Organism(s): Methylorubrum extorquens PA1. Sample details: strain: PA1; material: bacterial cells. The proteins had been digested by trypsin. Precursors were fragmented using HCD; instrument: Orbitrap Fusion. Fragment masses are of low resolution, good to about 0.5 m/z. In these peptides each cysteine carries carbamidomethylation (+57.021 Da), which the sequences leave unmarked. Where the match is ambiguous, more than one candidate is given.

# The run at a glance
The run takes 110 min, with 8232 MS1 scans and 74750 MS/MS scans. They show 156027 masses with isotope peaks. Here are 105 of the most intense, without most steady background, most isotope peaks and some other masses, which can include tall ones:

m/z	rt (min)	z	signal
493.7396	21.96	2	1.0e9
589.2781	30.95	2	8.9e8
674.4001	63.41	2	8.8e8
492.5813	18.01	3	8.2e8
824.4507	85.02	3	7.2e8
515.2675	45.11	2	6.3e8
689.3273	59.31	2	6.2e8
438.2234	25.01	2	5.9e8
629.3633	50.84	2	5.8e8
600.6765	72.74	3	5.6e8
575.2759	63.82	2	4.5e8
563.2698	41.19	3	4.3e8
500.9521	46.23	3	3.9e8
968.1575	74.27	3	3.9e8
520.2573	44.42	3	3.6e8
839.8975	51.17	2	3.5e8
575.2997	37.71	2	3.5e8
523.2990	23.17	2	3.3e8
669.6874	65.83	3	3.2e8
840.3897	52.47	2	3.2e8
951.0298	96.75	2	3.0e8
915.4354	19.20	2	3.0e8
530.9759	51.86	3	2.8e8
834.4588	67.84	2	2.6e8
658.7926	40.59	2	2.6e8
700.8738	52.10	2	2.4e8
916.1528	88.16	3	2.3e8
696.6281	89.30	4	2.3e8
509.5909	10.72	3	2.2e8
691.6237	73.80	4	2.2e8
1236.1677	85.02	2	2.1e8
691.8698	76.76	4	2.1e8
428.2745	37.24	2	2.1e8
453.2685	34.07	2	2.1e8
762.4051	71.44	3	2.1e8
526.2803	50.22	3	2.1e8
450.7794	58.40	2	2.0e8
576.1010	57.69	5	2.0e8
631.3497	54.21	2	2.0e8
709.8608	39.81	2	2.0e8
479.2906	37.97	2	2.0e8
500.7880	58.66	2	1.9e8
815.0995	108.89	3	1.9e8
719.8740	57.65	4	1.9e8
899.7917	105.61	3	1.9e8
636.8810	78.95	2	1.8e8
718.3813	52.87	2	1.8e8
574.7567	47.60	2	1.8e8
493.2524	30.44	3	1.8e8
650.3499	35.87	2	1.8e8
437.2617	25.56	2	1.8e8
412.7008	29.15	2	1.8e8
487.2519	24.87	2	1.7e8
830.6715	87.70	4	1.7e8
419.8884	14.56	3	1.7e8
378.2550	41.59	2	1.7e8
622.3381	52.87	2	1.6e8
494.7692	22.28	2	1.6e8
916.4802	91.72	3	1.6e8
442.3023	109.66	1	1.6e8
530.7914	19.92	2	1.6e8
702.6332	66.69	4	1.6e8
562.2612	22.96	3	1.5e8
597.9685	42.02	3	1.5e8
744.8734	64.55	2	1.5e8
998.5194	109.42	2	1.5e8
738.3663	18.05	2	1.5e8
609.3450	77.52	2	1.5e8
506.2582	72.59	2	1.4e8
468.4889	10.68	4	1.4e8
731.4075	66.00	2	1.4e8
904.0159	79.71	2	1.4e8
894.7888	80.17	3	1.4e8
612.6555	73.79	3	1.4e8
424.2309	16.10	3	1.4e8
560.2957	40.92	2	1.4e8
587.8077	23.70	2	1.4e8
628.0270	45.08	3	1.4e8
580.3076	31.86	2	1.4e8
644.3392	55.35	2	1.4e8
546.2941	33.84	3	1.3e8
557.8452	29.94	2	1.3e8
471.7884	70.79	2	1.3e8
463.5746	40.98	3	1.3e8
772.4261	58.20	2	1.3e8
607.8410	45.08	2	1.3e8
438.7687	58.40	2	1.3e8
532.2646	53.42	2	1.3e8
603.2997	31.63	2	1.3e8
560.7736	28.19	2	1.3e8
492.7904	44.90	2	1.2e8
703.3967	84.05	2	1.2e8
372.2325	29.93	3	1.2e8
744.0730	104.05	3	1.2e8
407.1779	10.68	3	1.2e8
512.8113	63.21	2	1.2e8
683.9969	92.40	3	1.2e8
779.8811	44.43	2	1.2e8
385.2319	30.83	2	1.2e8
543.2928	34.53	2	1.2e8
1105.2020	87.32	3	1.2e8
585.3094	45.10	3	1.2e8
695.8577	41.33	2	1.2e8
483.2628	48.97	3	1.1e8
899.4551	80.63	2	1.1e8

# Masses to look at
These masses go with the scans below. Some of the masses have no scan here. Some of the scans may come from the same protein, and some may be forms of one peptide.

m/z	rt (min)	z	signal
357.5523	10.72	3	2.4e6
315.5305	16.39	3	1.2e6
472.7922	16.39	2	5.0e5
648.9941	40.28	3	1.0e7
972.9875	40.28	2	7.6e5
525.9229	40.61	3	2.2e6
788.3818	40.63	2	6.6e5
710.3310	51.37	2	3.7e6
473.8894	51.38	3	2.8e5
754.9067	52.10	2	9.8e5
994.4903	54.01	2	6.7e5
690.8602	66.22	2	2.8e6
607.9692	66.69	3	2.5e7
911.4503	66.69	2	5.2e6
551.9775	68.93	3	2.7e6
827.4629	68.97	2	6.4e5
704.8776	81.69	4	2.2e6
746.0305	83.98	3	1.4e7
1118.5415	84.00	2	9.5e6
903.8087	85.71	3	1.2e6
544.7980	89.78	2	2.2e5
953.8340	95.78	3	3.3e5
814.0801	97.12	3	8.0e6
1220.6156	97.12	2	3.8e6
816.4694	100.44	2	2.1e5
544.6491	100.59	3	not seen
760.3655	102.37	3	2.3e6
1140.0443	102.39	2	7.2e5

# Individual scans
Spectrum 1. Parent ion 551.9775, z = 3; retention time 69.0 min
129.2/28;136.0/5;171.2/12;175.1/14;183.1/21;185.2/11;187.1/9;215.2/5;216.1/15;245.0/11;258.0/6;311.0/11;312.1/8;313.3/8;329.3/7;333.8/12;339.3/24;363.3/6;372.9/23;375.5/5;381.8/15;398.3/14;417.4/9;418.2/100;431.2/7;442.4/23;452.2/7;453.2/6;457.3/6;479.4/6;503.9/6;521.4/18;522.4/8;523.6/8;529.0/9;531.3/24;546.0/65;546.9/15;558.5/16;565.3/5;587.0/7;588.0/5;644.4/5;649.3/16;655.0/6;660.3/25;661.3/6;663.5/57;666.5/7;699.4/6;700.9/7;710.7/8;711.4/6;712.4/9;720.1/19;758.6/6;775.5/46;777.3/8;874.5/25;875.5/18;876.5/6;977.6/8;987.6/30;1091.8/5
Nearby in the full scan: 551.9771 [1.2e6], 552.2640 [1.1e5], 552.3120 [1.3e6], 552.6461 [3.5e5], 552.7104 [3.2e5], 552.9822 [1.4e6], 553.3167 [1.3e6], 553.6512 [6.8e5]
Sequence: QSLPLKLVDELGGER (very high, 99%)
Source protein: S49 family peptidase (BK022_08455, A0A1S1P7E6, Methylorubrum extorquens)
Fragment ions: 175.1 y1, 216.1 b2, 329.3 b3, 372.9 y10 3+, 381.8 b7-H2O 2+, 398.3 a4, 418.2 y4, 521.4 b5-H2O, 522.4 b5-H2O M+1, 531.3 y5, 546.0 precursor-H2O 3+, 558.5 y10 2+, 649.3 b6-H2O, 660.3 y6, 661.3 y6 M+1, 663.5 y12 2+, 720.1 y13 2+, 775.5 y7, 874.5 y8, 977.6 b9-NH3, 987.6 y9

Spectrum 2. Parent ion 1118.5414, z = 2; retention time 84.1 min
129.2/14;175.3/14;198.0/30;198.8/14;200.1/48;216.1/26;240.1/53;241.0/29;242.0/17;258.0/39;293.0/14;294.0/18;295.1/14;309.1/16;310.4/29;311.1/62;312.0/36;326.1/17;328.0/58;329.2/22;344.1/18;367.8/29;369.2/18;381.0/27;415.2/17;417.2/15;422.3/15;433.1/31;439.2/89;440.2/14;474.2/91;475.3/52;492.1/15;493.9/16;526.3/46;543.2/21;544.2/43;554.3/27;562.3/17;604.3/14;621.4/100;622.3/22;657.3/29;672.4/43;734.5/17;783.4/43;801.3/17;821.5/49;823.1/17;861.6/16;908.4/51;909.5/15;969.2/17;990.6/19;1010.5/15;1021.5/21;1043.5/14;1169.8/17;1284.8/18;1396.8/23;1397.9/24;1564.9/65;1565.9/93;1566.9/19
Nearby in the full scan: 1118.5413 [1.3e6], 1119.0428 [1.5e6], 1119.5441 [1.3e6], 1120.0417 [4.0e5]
Sequence: EQAQSQPAGGGGFLSSIFGGGQR (very high, 99%)
Source protein: DUF2076 domain-containing protein (KEC54_16100, A0AAX3WA10, Methylorubrum extorquens)
Fragment ions: 175.3 y1, 240.1 b2-H2O, 258.0 b2, 311.1 b3-H2O, 417.2 y4, 439.2 b4-H2O, 474.2 y5, 526.3 b5-H2O, 544.2 b5, 604.3 y6-NH3 or y12-H2O 2+, 621.4 y6, 622.3 y6 M+1, 672.4 b6, 734.5 y7, 783.4 y17 2+, 821.5 y8, 908.4 y9, 909.5 y9 M+1, 1021.5 y10, 1396.8 y15, 1564.9 y17

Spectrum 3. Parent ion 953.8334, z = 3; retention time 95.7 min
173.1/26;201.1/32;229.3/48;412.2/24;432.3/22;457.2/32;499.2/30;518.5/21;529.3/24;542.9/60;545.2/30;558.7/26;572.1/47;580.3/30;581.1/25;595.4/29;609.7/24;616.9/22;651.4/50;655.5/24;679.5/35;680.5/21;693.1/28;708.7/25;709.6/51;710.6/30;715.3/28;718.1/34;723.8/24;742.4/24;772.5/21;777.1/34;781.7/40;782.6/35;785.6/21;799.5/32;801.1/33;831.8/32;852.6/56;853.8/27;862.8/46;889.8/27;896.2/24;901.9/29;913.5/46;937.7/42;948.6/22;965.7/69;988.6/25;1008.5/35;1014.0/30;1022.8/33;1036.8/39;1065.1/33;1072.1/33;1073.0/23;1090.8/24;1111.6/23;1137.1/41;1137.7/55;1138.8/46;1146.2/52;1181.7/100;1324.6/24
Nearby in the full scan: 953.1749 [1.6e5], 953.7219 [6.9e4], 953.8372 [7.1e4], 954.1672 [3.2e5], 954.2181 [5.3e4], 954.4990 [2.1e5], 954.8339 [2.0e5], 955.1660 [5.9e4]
Sequence: [Carbamyl]-KPMVAFVDGTAASGAYITAIAADHIVAR (moderate, 65%); else K[Carbamyl]PMVAFVDGTAASGAYITAIAADHIVAR (very low, 5%)
The fragments leave the site open.
Source protein: S49 family peptidase (BK022_08455, A0A1S1P7E6, Methylorubrum extorquens), if the peptide is right
Fragment ions (top candidate): 499.2 b4, 545.2 b10 2+, 581.1 b11 2+, 595.4 y5, 715.3 y22 3+ or b15-H2O 2+, 723.8 b15 2+, 781.7 y7, 852.6 y8, 896.2 b27 3+, 965.7 y9, 988.6 b9, 1022.8 y21 2+, 1036.8 y10, 1072.1 y22 2+, 1137.7 y11, 1138.8 y11 M+1

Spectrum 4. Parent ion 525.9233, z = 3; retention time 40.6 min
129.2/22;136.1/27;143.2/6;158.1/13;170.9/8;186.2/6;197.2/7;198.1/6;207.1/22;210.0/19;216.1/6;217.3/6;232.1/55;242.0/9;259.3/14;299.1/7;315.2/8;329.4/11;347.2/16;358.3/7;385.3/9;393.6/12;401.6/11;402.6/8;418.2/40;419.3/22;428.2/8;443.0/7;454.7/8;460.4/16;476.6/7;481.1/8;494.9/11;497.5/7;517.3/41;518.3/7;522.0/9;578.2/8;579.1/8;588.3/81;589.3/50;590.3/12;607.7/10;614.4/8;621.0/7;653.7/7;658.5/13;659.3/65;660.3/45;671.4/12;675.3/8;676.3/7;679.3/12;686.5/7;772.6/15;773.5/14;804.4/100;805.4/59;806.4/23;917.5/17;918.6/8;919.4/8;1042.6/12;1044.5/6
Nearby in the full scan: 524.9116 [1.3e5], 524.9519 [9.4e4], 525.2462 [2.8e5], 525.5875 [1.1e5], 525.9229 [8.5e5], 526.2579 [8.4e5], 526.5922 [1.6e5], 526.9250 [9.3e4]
Sequence: RGMDESQIAAVADGR (very high, 99%)
Source protein: S49 family peptidase (BK022_08455, A0A1S1P7E6, Methylorubrum extorquens)
Fragment ions: 129.2 a1, 158.1 y1-NH3, 186.2 a2, 197.2 b2-NH3, 232.1 y2, 259.3 y5 2+, 347.2 y3, 418.2 y4, 494.9 b9 2+, 517.3 y5, 518.3 y5 M+1, 588.3 y6, 659.3 y7, 772.6 y8, 804.4 b7, 805.4 b7 M+1, 917.5 b8, 918.6 b8 M+1

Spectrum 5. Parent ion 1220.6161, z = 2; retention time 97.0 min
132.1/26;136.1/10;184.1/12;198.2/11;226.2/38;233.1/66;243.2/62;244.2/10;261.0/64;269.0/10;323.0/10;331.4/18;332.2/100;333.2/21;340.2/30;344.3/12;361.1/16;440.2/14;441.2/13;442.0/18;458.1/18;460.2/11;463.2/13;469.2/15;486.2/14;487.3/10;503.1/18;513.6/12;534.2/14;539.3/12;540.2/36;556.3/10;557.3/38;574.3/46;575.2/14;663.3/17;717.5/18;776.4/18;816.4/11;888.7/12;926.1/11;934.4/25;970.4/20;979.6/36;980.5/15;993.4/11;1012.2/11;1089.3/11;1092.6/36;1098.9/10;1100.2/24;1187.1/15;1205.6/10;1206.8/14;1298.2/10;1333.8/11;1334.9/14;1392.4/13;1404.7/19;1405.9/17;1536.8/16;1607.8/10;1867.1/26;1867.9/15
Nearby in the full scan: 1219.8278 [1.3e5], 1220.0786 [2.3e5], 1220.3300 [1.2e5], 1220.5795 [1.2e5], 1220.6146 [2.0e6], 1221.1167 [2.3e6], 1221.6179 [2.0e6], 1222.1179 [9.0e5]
Sequence: NQPYAPYAMAQLIYVQEEAIK (very high, 99%)
Source protein: DUF2076 domain-containing protein (KEC54_16100, A0AAX3WA10, Methylorubrum extorquens)
Fragment ions: 136.1 imm. Y, 226.2 b2-NH3, 243.2 b2, 323.0 b3-NH3, 331.4 y3, 340.2 b3, 460.2 y4, 486.2 b4-NH3, 503.1 b4, 556.3 b5-H2O, 557.3 b5-NH3, 574.3 b5, 575.2 b5 M+1, 717.5 y6, 816.4 y7 or b7-H2O, 934.4 y16 2+, 979.6 y8, 980.5 y8 M+1, 1092.6 y9, 1205.6 y10, 1333.8 y11, 1404.7 y12, 1405.9 y12 M+1, 1607.8 b14-NH3, 1867.1 y16, 1867.9 y16 M+1

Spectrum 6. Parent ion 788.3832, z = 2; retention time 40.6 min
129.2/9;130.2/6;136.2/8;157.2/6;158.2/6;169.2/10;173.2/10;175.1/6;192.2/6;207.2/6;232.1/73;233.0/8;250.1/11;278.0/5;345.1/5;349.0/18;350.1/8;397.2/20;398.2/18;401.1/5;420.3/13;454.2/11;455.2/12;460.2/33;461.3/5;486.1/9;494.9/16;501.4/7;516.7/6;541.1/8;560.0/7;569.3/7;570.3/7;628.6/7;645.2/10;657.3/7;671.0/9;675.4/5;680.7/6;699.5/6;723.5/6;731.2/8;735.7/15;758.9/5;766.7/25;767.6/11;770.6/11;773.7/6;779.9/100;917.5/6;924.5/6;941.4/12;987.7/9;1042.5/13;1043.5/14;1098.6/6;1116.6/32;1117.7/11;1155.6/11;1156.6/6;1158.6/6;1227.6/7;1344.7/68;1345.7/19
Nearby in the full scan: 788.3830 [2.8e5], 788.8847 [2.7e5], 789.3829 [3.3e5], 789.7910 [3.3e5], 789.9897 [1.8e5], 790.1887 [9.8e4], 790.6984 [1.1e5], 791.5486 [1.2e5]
Sequence: RGMDESQIAAVADGR (very high, 99%)
Source protein: S49 family peptidase (BK022_08455, A0A1S1P7E6, Methylorubrum extorquens)
Fragment ions: 129.2 a1, 157.2 y1-H2O, 158.2 y1-NH3, 175.1 y1, 232.1 y2, 345.1 b3, 401.1 y4-NH3, 460.2 b4, 461.3 b4 M+1, 917.5 b8, 987.7 y10, 1042.5 b10-NH3, 1098.6 y11-H2O, 1116.6 y11, 1117.7 y11 M+1, 1158.6 b11, 1344.7 b13, 1345.7 b13 M+1

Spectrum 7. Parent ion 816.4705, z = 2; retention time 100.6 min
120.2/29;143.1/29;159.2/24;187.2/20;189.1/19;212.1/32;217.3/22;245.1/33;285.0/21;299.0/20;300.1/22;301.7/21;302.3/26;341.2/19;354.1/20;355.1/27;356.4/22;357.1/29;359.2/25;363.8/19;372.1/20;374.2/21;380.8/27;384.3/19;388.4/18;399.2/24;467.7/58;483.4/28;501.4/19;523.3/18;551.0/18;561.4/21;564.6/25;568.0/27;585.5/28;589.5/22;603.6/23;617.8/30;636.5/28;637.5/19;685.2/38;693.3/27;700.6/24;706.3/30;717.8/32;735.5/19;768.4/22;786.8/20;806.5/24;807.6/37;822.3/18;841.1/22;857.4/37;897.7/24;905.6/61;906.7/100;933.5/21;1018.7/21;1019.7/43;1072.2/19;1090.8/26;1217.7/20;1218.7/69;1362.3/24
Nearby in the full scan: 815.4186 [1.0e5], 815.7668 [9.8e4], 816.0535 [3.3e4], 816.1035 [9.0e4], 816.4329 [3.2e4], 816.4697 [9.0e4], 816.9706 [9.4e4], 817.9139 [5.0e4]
Sequence: MLGIGAAIVAVGALGYR (very high, 99%)
Source protein: S49 family peptidase (BK022_08455, A0A1S1P7E6, Methylorubrum extorquens)
Fragment ions: 217.3 a2, 245.1 b2, 302.3 b3, 561.4 y5-H2O, 636.5 y6, 735.5 y7, 806.5 y8, 807.6 precursor-H2O 2+, 897.7 b10, 905.6 y9, 1018.7 y10, 1217.7 y13

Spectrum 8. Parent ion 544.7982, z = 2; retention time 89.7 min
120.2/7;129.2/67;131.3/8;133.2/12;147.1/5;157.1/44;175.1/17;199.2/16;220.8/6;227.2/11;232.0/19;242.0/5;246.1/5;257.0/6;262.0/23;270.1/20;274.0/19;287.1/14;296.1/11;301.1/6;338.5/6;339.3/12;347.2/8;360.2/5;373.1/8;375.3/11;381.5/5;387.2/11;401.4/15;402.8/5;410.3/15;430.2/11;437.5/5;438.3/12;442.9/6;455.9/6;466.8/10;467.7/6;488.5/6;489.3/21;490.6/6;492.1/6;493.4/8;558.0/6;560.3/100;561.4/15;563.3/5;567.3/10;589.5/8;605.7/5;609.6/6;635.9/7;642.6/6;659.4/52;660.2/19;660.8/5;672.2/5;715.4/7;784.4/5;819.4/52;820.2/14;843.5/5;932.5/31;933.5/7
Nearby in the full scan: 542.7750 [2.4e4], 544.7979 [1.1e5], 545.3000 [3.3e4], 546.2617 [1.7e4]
Sequence: none found

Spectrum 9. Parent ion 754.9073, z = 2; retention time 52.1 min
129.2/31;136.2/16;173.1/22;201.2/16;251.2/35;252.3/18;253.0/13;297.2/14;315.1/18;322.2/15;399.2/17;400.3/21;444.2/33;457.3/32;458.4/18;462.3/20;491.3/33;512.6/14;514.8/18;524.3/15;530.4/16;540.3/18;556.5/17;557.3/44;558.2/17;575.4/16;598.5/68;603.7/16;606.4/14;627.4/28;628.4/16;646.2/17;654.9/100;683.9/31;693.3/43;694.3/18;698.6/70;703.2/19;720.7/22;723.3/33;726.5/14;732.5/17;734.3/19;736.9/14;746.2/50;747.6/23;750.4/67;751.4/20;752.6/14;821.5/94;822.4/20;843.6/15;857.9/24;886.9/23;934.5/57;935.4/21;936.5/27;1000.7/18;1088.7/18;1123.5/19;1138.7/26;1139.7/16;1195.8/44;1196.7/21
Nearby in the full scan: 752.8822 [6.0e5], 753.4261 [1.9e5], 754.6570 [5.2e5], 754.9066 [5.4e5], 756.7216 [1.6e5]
Sequence: ISIGGFIAGSDSTRK (very high, 99%)
Source protein: S49 family peptidase (BK022_08455, A0A1S1P7E6, Methylorubrum extorquens)
Fragment ions: 129.2 y1-H2O, 173.1 a2, 201.2 b2, 400.3 a5, 491.3 y4, 557.3 b6-H2O, 558.2 b6-H2O M+1, 575.4 b6, 598.5 y12 2+, 606.4 y5, 654.9 y13 2+, 693.3 y6, 694.3 y6 M+1, 698.6 y14 2+, 732.5 y7-H2O, 746.2 precursor-H2O 2+, 750.4 y7, 751.4 y7 M+1, 821.5 y8, 822.4 y8 M+1, 934.5 y9, 935.4 y9 M+1, 1138.7 y11, 1139.7 y11 M+1, 1195.8 y12, 1196.7 y12 M+1

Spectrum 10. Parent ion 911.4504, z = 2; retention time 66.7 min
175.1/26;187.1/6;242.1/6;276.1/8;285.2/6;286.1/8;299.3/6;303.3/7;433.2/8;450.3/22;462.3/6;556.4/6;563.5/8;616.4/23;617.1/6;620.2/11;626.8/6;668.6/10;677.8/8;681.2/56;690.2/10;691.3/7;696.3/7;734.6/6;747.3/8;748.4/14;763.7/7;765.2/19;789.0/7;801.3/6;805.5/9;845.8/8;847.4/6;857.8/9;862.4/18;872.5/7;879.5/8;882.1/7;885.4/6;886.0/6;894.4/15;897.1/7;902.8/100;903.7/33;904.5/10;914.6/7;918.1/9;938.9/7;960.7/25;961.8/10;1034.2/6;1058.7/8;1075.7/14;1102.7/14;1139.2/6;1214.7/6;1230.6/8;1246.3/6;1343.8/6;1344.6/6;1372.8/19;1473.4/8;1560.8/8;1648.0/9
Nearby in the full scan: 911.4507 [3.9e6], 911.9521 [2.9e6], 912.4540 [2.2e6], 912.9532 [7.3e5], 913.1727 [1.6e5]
Sequence: MNSEERDIINGIFQR (very high, 99%)
Source protein: DUF2076 domain-containing protein (KEC54_16100, A0AAX3WA10, Methylorubrum extorquens)
Fragment ions: 175.1 y1, 285.2 y2-H2O, 286.1 y2-NH3, 303.3 y2, 433.2 y3-NH3, 450.3 y3, 462.3 b4, 563.5 y4, 616.4 y10 2+, 620.2 y5, 681.2 y11 2+, 734.6 y6, 747.3 b6, 789.0 y13 2+, 847.4 y7, 862.4 b7, 902.8 precursor-H2O 2+, 960.7 y8, 961.8 y8 M+1, 1058.7 y9-NH3, 1075.7 y9, 1214.7 y10-NH3, 1343.8 y11-NH3, 1372.8 b12, 1648.0 b14

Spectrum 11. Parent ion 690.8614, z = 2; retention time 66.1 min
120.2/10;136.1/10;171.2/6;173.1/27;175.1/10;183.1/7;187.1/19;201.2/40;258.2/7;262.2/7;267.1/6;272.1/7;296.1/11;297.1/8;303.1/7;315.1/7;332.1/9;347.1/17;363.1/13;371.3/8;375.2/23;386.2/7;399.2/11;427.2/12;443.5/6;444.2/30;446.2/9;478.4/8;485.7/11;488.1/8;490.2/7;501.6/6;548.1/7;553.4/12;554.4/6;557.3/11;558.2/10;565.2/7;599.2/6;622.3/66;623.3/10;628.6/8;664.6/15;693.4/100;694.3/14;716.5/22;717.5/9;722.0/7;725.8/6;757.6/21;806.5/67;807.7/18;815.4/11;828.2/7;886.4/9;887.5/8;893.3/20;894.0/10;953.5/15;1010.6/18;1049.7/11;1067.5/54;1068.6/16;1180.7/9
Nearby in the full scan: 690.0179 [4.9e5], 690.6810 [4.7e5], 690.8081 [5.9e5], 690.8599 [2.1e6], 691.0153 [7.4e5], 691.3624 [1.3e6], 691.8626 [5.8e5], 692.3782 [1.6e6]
Relative to scan 9, the neutral mass is about 128.09 Da lighter. Recurring here: that scan's b2. Shifted by that mass: that scan's y4 to 363.1 (y3 here), y5 to 478.4 (y4 here), y6 to 565.2 (y5 here), y7 to 622.3 (y6 here), y8 to 693.4 (y7 here).
Sequence: ISIGGFIAGSDSTR (very high, 99%)
Source protein: S49 family peptidase (BK022_08455, A0A1S1P7E6, Methylorubrum extorquens)
Fragment ions: 120.2 imm. F, 173.1 a2, 175.1 y1, 183.1 b2-H2O, 201.2 b2, 258.2 y2-H2O, 347.1 y7 2+, 363.1 y3, 371.3 b4, 478.4 y4, 557.3 b6-H2O, 565.2 y5, 622.3 y6, 623.3 y6 M+1, 693.4 y7, 694.3 y7 M+1, 806.5 y8, 807.7 y8 M+1, 953.5 y9, 1010.6 y10, 1067.5 y11, 1068.6 y11 M+1, 1180.7 y12

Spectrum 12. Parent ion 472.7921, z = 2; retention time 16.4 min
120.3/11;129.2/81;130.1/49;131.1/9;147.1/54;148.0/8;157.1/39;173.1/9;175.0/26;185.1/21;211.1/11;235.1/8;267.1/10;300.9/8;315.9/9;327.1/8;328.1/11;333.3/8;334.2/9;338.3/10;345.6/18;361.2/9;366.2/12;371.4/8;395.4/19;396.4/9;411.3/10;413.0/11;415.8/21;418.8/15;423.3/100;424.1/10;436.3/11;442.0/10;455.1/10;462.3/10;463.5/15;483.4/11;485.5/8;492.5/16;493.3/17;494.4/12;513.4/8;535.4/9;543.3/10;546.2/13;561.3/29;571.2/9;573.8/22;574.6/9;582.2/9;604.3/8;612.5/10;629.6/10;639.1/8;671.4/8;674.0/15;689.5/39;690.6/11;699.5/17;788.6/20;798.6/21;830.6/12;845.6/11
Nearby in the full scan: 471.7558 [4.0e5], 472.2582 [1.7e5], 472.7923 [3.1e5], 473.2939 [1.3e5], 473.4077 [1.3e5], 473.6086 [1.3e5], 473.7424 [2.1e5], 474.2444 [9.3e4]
Sequence: VGVKVESVK (very high, 99%)
Source protein: S49 family peptidase (BK022_08455, A0A1S1P7E6, Methylorubrum extorquens)
Fragment ions: 129.2 a2, 147.1 y1, 157.1 b2, 333.3 y3, 423.3 y8 2+, 462.3 y4, 483.4 b5, 543.3 y5-H2O, 561.3 y5, 612.5 b6, 689.5 y6, 690.6 y6 M+1, 699.5 b7, 788.6 y7, 798.6 b8, 845.6 y8

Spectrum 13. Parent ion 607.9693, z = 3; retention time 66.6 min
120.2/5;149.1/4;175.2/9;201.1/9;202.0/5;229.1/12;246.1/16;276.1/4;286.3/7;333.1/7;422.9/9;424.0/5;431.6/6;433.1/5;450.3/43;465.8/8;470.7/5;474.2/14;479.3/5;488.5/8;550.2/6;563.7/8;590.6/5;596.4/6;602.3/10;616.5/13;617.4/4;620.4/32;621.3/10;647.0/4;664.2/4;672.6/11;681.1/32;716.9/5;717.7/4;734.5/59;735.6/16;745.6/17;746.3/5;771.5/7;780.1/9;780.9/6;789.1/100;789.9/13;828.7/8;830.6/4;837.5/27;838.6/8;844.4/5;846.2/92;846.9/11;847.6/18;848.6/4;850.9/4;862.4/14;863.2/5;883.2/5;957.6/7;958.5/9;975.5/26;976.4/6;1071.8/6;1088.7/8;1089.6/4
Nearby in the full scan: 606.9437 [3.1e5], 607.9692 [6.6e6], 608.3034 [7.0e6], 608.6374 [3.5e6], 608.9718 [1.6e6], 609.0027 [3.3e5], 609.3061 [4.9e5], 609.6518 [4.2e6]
Same neutral mass as scan 10, at another charge and at about the same time. Shared peaks include scan 10's y1, y3, y5, y6, y7, y10 2+, y11 2+ and y13 2+.
Sequence: MNSEERDIINGIFQR (very high, 99%)
Source protein: DUF2076 domain-containing protein (KEC54_16100, A0AAX3WA10, Methylorubrum extorquens)
Fragment ions: 120.2 imm. F, 175.2 y1, 229.1 b2-NH3, 246.1 b2, 286.3 y2-NH3, 333.1 b3, 422.9 b7-H2O 2+, 450.3 y3, 479.3 b8-H2O 2+, 616.5 y10 2+, 620.4 y5, 621.3 y5 M+1, 681.1 y11 2+, 734.5 y6, 735.6 y6 M+1, 745.6 y12 2+, 780.1 y13-H2O 2+, 789.1 y13 2+, 844.4 b7-H2O, 846.2 y14 2+, 847.6 y7, 848.6 y7 M+1, 862.4 b7, 958.5 b8-NH3, 975.5 b8, 976.4 b8 M+1, 1088.7 b9, 1089.6 b9 M+1

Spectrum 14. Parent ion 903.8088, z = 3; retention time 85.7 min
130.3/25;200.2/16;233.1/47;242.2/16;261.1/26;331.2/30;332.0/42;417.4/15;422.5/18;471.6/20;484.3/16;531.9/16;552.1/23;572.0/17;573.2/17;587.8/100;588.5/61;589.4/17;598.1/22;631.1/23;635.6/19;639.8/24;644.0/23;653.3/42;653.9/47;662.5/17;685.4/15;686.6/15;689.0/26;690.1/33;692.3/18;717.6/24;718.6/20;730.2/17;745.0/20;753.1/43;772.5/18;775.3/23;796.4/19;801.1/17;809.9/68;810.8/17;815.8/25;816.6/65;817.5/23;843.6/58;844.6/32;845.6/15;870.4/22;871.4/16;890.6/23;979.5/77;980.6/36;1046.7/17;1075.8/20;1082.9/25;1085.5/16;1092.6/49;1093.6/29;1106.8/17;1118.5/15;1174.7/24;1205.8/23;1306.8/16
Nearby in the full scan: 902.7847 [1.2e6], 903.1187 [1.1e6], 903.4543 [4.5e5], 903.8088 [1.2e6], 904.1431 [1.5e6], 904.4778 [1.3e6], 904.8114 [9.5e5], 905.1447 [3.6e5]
Relative to scan 5, the neutral mass is about 269.19 Da heavier. Recurring here: scan 5's y3, y6, y8, y9 and y10. Shifted by that mass: that scan's b4 to 772.5 (b6 here), b5 to 843.6 (b7 here).
Sequence: LRNQPYAPYAMAQLIYVQEEAIK (very high, 99%)
Source protein: DUF2076 domain-containing protein (KEC54_16100, A0AAX3WA10, Methylorubrum extorquens)
Fragment ions: 130.3 y1-NH3, 242.2 a2 or y2-H2O, 331.2 y3, 422.5 b7 2+, 484.3 a4, 587.8 b10 2+, 653.3 b11 2+, 689.0 b12 2+, 717.6 y6, 753.1 b13 2+, 772.5 b6, 809.9 b14 2+, 816.6 y7, 817.5 y7 M+1, 843.6 b7, 844.6 b7 M+1, 979.5 y8, 980.6 y8 M+1, 1075.8 y9-NH3 or a9, 1092.6 y9, 1093.6 y9 M+1, 1174.7 b10, 1205.8 y10

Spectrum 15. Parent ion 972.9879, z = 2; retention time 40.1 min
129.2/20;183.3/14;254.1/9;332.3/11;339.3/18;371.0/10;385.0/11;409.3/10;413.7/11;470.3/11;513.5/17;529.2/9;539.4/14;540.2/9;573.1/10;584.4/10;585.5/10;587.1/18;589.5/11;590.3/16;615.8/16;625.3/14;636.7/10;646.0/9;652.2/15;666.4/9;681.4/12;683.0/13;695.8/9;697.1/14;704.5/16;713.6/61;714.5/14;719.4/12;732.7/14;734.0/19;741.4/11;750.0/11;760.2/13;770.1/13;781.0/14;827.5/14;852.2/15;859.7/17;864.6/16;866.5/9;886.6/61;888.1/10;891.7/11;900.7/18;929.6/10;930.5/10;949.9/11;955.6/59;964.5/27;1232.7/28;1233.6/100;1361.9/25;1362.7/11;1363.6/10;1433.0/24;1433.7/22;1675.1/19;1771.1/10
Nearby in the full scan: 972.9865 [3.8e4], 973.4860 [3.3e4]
Sequence: SSPLKAEPSGFSPTSPEAR (high, 90%)
Source protein: S49 family peptidase (BK022_08455, A0A1S1P7E6, Methylorubrum extorquens)
Fragment ions: 513.5 b5, 584.4 b6, 681.4 y13 2+, 695.8 b7-H2O, 713.6 b7, 714.5 b7 M+1, 781.0 y15 2+, 929.6 y18 2+, 1232.7 y12, 1361.9 y13, 1433.0 y14, 1771.1 y17 or b18

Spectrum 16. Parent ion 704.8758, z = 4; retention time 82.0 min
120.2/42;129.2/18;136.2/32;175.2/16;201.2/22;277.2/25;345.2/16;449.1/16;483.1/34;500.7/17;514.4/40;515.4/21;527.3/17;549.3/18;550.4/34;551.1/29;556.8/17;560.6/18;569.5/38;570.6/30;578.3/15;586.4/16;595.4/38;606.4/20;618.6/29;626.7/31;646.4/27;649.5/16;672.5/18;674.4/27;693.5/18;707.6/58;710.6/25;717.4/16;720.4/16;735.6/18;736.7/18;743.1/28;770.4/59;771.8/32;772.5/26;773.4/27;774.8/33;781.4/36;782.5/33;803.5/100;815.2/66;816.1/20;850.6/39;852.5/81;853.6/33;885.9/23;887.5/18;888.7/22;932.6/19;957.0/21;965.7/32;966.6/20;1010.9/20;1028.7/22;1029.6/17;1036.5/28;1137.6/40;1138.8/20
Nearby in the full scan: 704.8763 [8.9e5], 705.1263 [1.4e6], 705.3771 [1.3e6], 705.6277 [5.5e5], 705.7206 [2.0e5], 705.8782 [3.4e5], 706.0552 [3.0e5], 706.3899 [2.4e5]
Sequence: KPMVAFVDGTAASGAYITAIAADHIVAR (very high, 99%)
Source protein: S49 family peptidase (BK022_08455, A0A1S1P7E6, Methylorubrum extorquens)
Fragment ions: 120.2 imm. F, 136.2 imm. Y, 175.2 y1, 345.2 y3, 527.3 b5, 569.5 y11 2+, 578.3 y5-NH3, 595.4 y5, 646.4 a6, 674.4 b6, 693.5 b15-H2O 2+ or y6-NH3, 707.6 y13 2+, 743.1 y14 2+, 771.8 y15 2+, 773.4 b7, 781.4 y7, 815.2 y16 2+, 850.6 y17 2+, 852.5 y8, 853.6 y8 M+1, 885.9 y18 2+, 965.7 y9, 966.6 y9 M+1, 1036.5 y10, 1137.6 y11, 1138.8 y11 M+1

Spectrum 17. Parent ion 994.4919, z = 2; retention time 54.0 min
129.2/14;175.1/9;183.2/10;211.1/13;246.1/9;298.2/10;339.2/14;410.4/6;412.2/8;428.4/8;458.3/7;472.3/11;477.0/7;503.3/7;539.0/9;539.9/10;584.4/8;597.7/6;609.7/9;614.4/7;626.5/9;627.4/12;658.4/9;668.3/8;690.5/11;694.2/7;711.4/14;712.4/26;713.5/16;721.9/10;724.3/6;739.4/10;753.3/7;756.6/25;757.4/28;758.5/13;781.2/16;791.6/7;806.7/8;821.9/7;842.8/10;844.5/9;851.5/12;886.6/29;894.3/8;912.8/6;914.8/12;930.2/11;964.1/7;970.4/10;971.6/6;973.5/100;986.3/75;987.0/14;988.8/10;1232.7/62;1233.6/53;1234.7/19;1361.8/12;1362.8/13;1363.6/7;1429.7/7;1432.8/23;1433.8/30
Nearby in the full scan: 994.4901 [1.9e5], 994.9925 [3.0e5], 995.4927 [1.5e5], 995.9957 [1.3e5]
Relative to scan 15, the neutral mass is about 43.01 Da heavier. Shared peaks include scan 15's y12, y13, y14 and y15 2+. Shifted by that mass: that scan's b6 to 627.4, b7 to 756.6.
Sequence: [Carbamyl]-SSPLKAEPSGFSPTSPEAR (moderate, 65%)
Source protein: S49 family peptidase (BK022_08455, A0A1S1P7E6, Methylorubrum extorquens), if the peptide is right
Fragment ions: 175.1 y1, 246.1 y2, 410.4 b4-H2O, 428.4 b4, 472.3 y4, 627.4 b6, 739.4 b7-NH3 or y7-H2O, 756.6 b7, 757.4 y7, 758.5 y7 M+1, 781.2 y15 2+, 844.5 y8, 1232.7 y12, 1233.6 y12 M+1, 1361.8 y13, 1429.7 b14, 1432.8 y14

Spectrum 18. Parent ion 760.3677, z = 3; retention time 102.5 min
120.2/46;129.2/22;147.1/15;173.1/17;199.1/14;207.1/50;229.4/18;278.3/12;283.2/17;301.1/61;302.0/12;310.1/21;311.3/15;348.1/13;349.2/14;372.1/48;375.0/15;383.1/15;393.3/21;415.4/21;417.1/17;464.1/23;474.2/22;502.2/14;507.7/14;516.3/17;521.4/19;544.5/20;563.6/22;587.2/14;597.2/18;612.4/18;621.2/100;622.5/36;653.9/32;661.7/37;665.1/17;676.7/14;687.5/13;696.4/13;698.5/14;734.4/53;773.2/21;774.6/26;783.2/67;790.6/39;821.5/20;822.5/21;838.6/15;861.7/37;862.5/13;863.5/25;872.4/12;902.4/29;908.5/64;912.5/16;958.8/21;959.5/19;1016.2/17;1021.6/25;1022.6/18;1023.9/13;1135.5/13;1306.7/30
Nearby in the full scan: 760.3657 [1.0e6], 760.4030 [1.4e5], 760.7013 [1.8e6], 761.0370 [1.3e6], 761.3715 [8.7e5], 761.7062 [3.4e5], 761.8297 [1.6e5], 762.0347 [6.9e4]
Against scan 2, this peptide measures about 43.01 Da heavier. Shared peaks include scan 2's y4, y5, y6, y8, y9, y10 and y17 2+. Shifted by that mass: that scan's b2 to 301.1, b5 to 587.2.
Sequence: [Carbamyl]-EQAQSQPAGGGGFLSSIFGGGQR (high, 90%)
Source protein: DUF2076 domain-containing protein (KEC54_16100, A0AAX3WA10, Methylorubrum extorquens)
Fragment ions: 120.2 imm. F, 173.1 b1, 301.1 b2, 372.1 b3, 417.1 y4, 474.2 y5, 587.2 b5, 621.2 y6, 734.4 y7 or y16 2+, 783.2 y17 2+, 821.5 y8, 908.5 y9, 1021.6 y10, 1022.6 y10 M+1

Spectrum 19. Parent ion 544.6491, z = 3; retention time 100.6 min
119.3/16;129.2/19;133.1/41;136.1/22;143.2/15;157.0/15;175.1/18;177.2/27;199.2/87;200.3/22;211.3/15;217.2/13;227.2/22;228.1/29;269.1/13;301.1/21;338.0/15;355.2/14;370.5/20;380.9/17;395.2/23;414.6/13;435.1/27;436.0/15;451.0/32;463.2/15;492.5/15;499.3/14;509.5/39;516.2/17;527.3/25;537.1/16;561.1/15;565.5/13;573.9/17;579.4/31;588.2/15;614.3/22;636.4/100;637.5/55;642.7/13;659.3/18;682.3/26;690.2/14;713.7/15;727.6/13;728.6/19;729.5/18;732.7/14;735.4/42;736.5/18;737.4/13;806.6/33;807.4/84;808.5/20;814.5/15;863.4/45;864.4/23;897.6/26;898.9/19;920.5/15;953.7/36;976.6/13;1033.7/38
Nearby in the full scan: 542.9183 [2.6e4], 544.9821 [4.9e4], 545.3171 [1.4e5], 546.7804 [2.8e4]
The same neutral mass as scan 7, at another charge and at about the same time. The peaks in common include scan 7's b10, y6, y7 and y8.
Sequence: MLGIGAAIVAVGALGYR (very high, 99%)
Source protein: S49 family peptidase (BK022_08455, A0A1S1P7E6, Methylorubrum extorquens)
Fragment ions: 136.1 imm. Y, 175.1 y1, 217.2 a2, 227.2 b2-H2O, 395.2 y3, 527.3 b12 2+, 579.4 y5, 614.3 b7, 636.4 y6, 637.5 y6 M+1, 727.6 b8, 735.4 y7, 736.5 y7 M+1, 806.6 y8, 897.6 b10

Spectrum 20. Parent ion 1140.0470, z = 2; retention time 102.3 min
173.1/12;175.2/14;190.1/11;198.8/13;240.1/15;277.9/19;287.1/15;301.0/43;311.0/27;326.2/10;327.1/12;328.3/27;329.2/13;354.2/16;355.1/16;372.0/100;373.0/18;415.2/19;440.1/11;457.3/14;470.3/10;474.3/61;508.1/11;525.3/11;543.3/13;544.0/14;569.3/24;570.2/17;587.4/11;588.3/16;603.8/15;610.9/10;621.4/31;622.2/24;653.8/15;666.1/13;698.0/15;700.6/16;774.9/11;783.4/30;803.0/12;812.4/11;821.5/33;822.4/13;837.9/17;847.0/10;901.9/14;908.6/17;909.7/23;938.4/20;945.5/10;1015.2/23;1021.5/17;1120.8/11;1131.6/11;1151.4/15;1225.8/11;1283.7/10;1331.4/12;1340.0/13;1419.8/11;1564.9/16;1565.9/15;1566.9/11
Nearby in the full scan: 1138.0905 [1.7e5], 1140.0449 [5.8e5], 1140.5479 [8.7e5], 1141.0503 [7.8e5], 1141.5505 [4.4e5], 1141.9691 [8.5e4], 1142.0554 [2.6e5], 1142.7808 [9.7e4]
The same neutral mass as scan 18, in a different charge state and at about the same time. Recurring here: that scan's b2, b3, b5, y5, y6, y8, y9 and y10.
Sequence: [Carbamyl]-EQAQSQPAGGGGFLSSIFGGGQR (high, 90%)
Source protein: DUF2076 domain-containing protein (KEC54_16100, A0AAX3WA10, Methylorubrum extorquens)
Fragment ions: 173.1 b1, 175.2 y1, 301.0 b2, 354.2 b3-H2O, 355.1 b3-NH3, 372.0 b3, 373.0 b3 M+1, 457.3 y5-NH3, 474.3 y5, 569.3 b5-H2O, 587.4 b5, 621.4 y6, 812.4 b7, 821.5 y8, 822.4 y8 M+1, 847.0 y18 2+, 908.6 y9, 1021.5 y10, 1225.8 y12, 1564.9 y17, 1565.9 y17 M+1

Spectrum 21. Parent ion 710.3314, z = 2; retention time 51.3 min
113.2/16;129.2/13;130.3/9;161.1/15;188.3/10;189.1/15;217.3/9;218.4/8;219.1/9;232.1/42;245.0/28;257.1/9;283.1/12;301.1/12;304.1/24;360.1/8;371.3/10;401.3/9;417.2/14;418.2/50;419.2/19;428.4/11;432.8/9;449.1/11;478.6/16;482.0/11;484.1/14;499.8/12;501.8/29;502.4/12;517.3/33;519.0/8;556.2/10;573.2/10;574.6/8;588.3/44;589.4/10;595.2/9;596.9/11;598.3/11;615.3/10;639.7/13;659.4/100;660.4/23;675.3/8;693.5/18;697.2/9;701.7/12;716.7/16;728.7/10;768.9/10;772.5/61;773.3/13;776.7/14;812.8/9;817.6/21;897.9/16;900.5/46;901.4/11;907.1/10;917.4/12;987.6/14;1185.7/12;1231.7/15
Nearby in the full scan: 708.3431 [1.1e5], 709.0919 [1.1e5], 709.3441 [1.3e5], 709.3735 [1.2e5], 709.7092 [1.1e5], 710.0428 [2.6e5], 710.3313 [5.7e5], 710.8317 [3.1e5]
Compared with scan 4, this peptide measures about 156.10 Da lighter. The peaks in common include scan 4's y2, y4, y5, y6, y7 and y8.
Sequence: GMDESQIAAVADGR (very high, 99%)
Source protein: S49 family peptidase (BK022_08455, A0A1S1P7E6, Methylorubrum extorquens)
Fragment ions: 161.1 a2, 189.1 b2, 232.1 y2, 304.1 b3, 418.2 y4, 419.2 y4 M+1, 517.3 y5, 588.3 y6, 589.4 y6 M+1, 659.4 y7, 660.4 y7 M+1, 772.5 y8, 773.3 y8 M+1, 900.5 y9, 901.4 y9 M+1, 987.6 y10, 1231.7 y12

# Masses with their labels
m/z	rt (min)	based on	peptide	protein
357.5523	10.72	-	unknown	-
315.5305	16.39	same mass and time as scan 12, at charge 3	VGVKVESVK	S49 family peptidase (A0A1S1P7E6)
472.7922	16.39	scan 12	VGVKVESVK	S49 family peptidase (A0A1S1P7E6)
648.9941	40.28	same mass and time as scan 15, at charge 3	SSPLKAEPSGFSPTSPEAR	S49 family peptidase (A0A1S1P7E6)
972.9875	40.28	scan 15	SSPLKAEPSGFSPTSPEAR	S49 family peptidase (A0A1S1P7E6)
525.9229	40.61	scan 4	RGMDESQIAAVADGR	S49 family peptidase (A0A1S1P7E6)
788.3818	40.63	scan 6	RGMDESQIAAVADGR	S49 family peptidase (A0A1S1P7E6)
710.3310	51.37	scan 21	GMDESQIAAVADGR	S49 family peptidase (A0A1S1P7E6)
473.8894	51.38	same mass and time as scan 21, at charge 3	GMDESQIAAVADGR	S49 family peptidase (A0A1S1P7E6)
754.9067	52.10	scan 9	ISIGGFIAGSDSTRK	S49 family peptidase (A0A1S1P7E6)
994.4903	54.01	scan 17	[Carbamyl]-SSPLKAEPSGFSPTSPEAR (uncertain)	S49 family peptidase (A0A1S1P7E6), if the peptide is right
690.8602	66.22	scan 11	ISIGGFIAGSDSTR	S49 family peptidase (A0A1S1P7E6)
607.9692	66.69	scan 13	MNSEERDIINGIFQR	DUF2076 domain-containing protein (A0AAX3WA10)
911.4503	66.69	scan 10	MNSEERDIINGIFQR	DUF2076 domain-containing protein (A0AAX3WA10)
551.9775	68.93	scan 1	QSLPLKLVDELGGER	S49 family peptidase (A0A1S1P7E6)
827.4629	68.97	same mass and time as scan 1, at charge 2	QSLPLKLVDELGGER	S49 family peptidase (A0A1S1P7E6)
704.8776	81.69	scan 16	KPMVAFVDGTAASGAYITAIAADHIVAR	S49 family peptidase (A0A1S1P7E6)
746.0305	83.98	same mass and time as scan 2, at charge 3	EQAQSQPAGGGGFLSSIFGGGQR	DUF2076 domain-containing protein (A0AAX3WA10)
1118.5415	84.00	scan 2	EQAQSQPAGGGGFLSSIFGGGQR	DUF2076 domain-containing protein (A0AAX3WA10)
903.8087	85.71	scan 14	LRNQPYAPYAMAQLIYVQEEAIK	DUF2076 domain-containing protein (A0AAX3WA10)
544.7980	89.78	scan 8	unknown	-
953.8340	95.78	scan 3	[Carbamyl]-KPMVAFVDGTAASGAYITAIAADHIVAR (uncertain)	S49 family peptidase (A0A1S1P7E6), if the peptide is right
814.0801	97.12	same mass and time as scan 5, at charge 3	NQPYAPYAMAQLIYVQEEAIK	DUF2076 domain-containing protein (A0AAX3WA10)
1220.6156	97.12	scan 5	NQPYAPYAMAQLIYVQEEAIK	DUF2076 domain-containing protein (A0AAX3WA10)
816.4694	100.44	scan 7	MLGIGAAIVAVGALGYR	S49 family peptidase (A0A1S1P7E6)
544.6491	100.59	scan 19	MLGIGAAIVAVGALGYR	S49 family peptidase (A0A1S1P7E6)
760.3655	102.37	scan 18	[Carbamyl]-EQAQSQPAGGGGFLSSIFGGGQR	DUF2076 domain-containing protein (A0AAX3WA10)
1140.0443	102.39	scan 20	[Carbamyl]-EQAQSQPAGGGGFLSSIFGGGQR	DUF2076 domain-containing protein (A0AAX3WA10)

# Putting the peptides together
- Scans 1, 4, 6, 7, 9, 11, 12, 15, 16, 19 and 21: 9 peptides of S49 family peptidase (BK022_08455, A0A1S1P7E6, Methylorubrum extorquens). These scans cover residues 23-39, 58-72, 114-141, 165-192, 214-228 and 234-248 of its 321 residues. Scans 3 and 17 may belong here too.
- Scans 2, 5, 10, 13, 14, 18 and 20: 4 peptides of DUF2076 domain-containing protein (KEC54_16100, A0AAX3WA10, Methylorubrum extorquens). These scans cover residues 1-15, 36-58 and 69-91 of its 243 residues.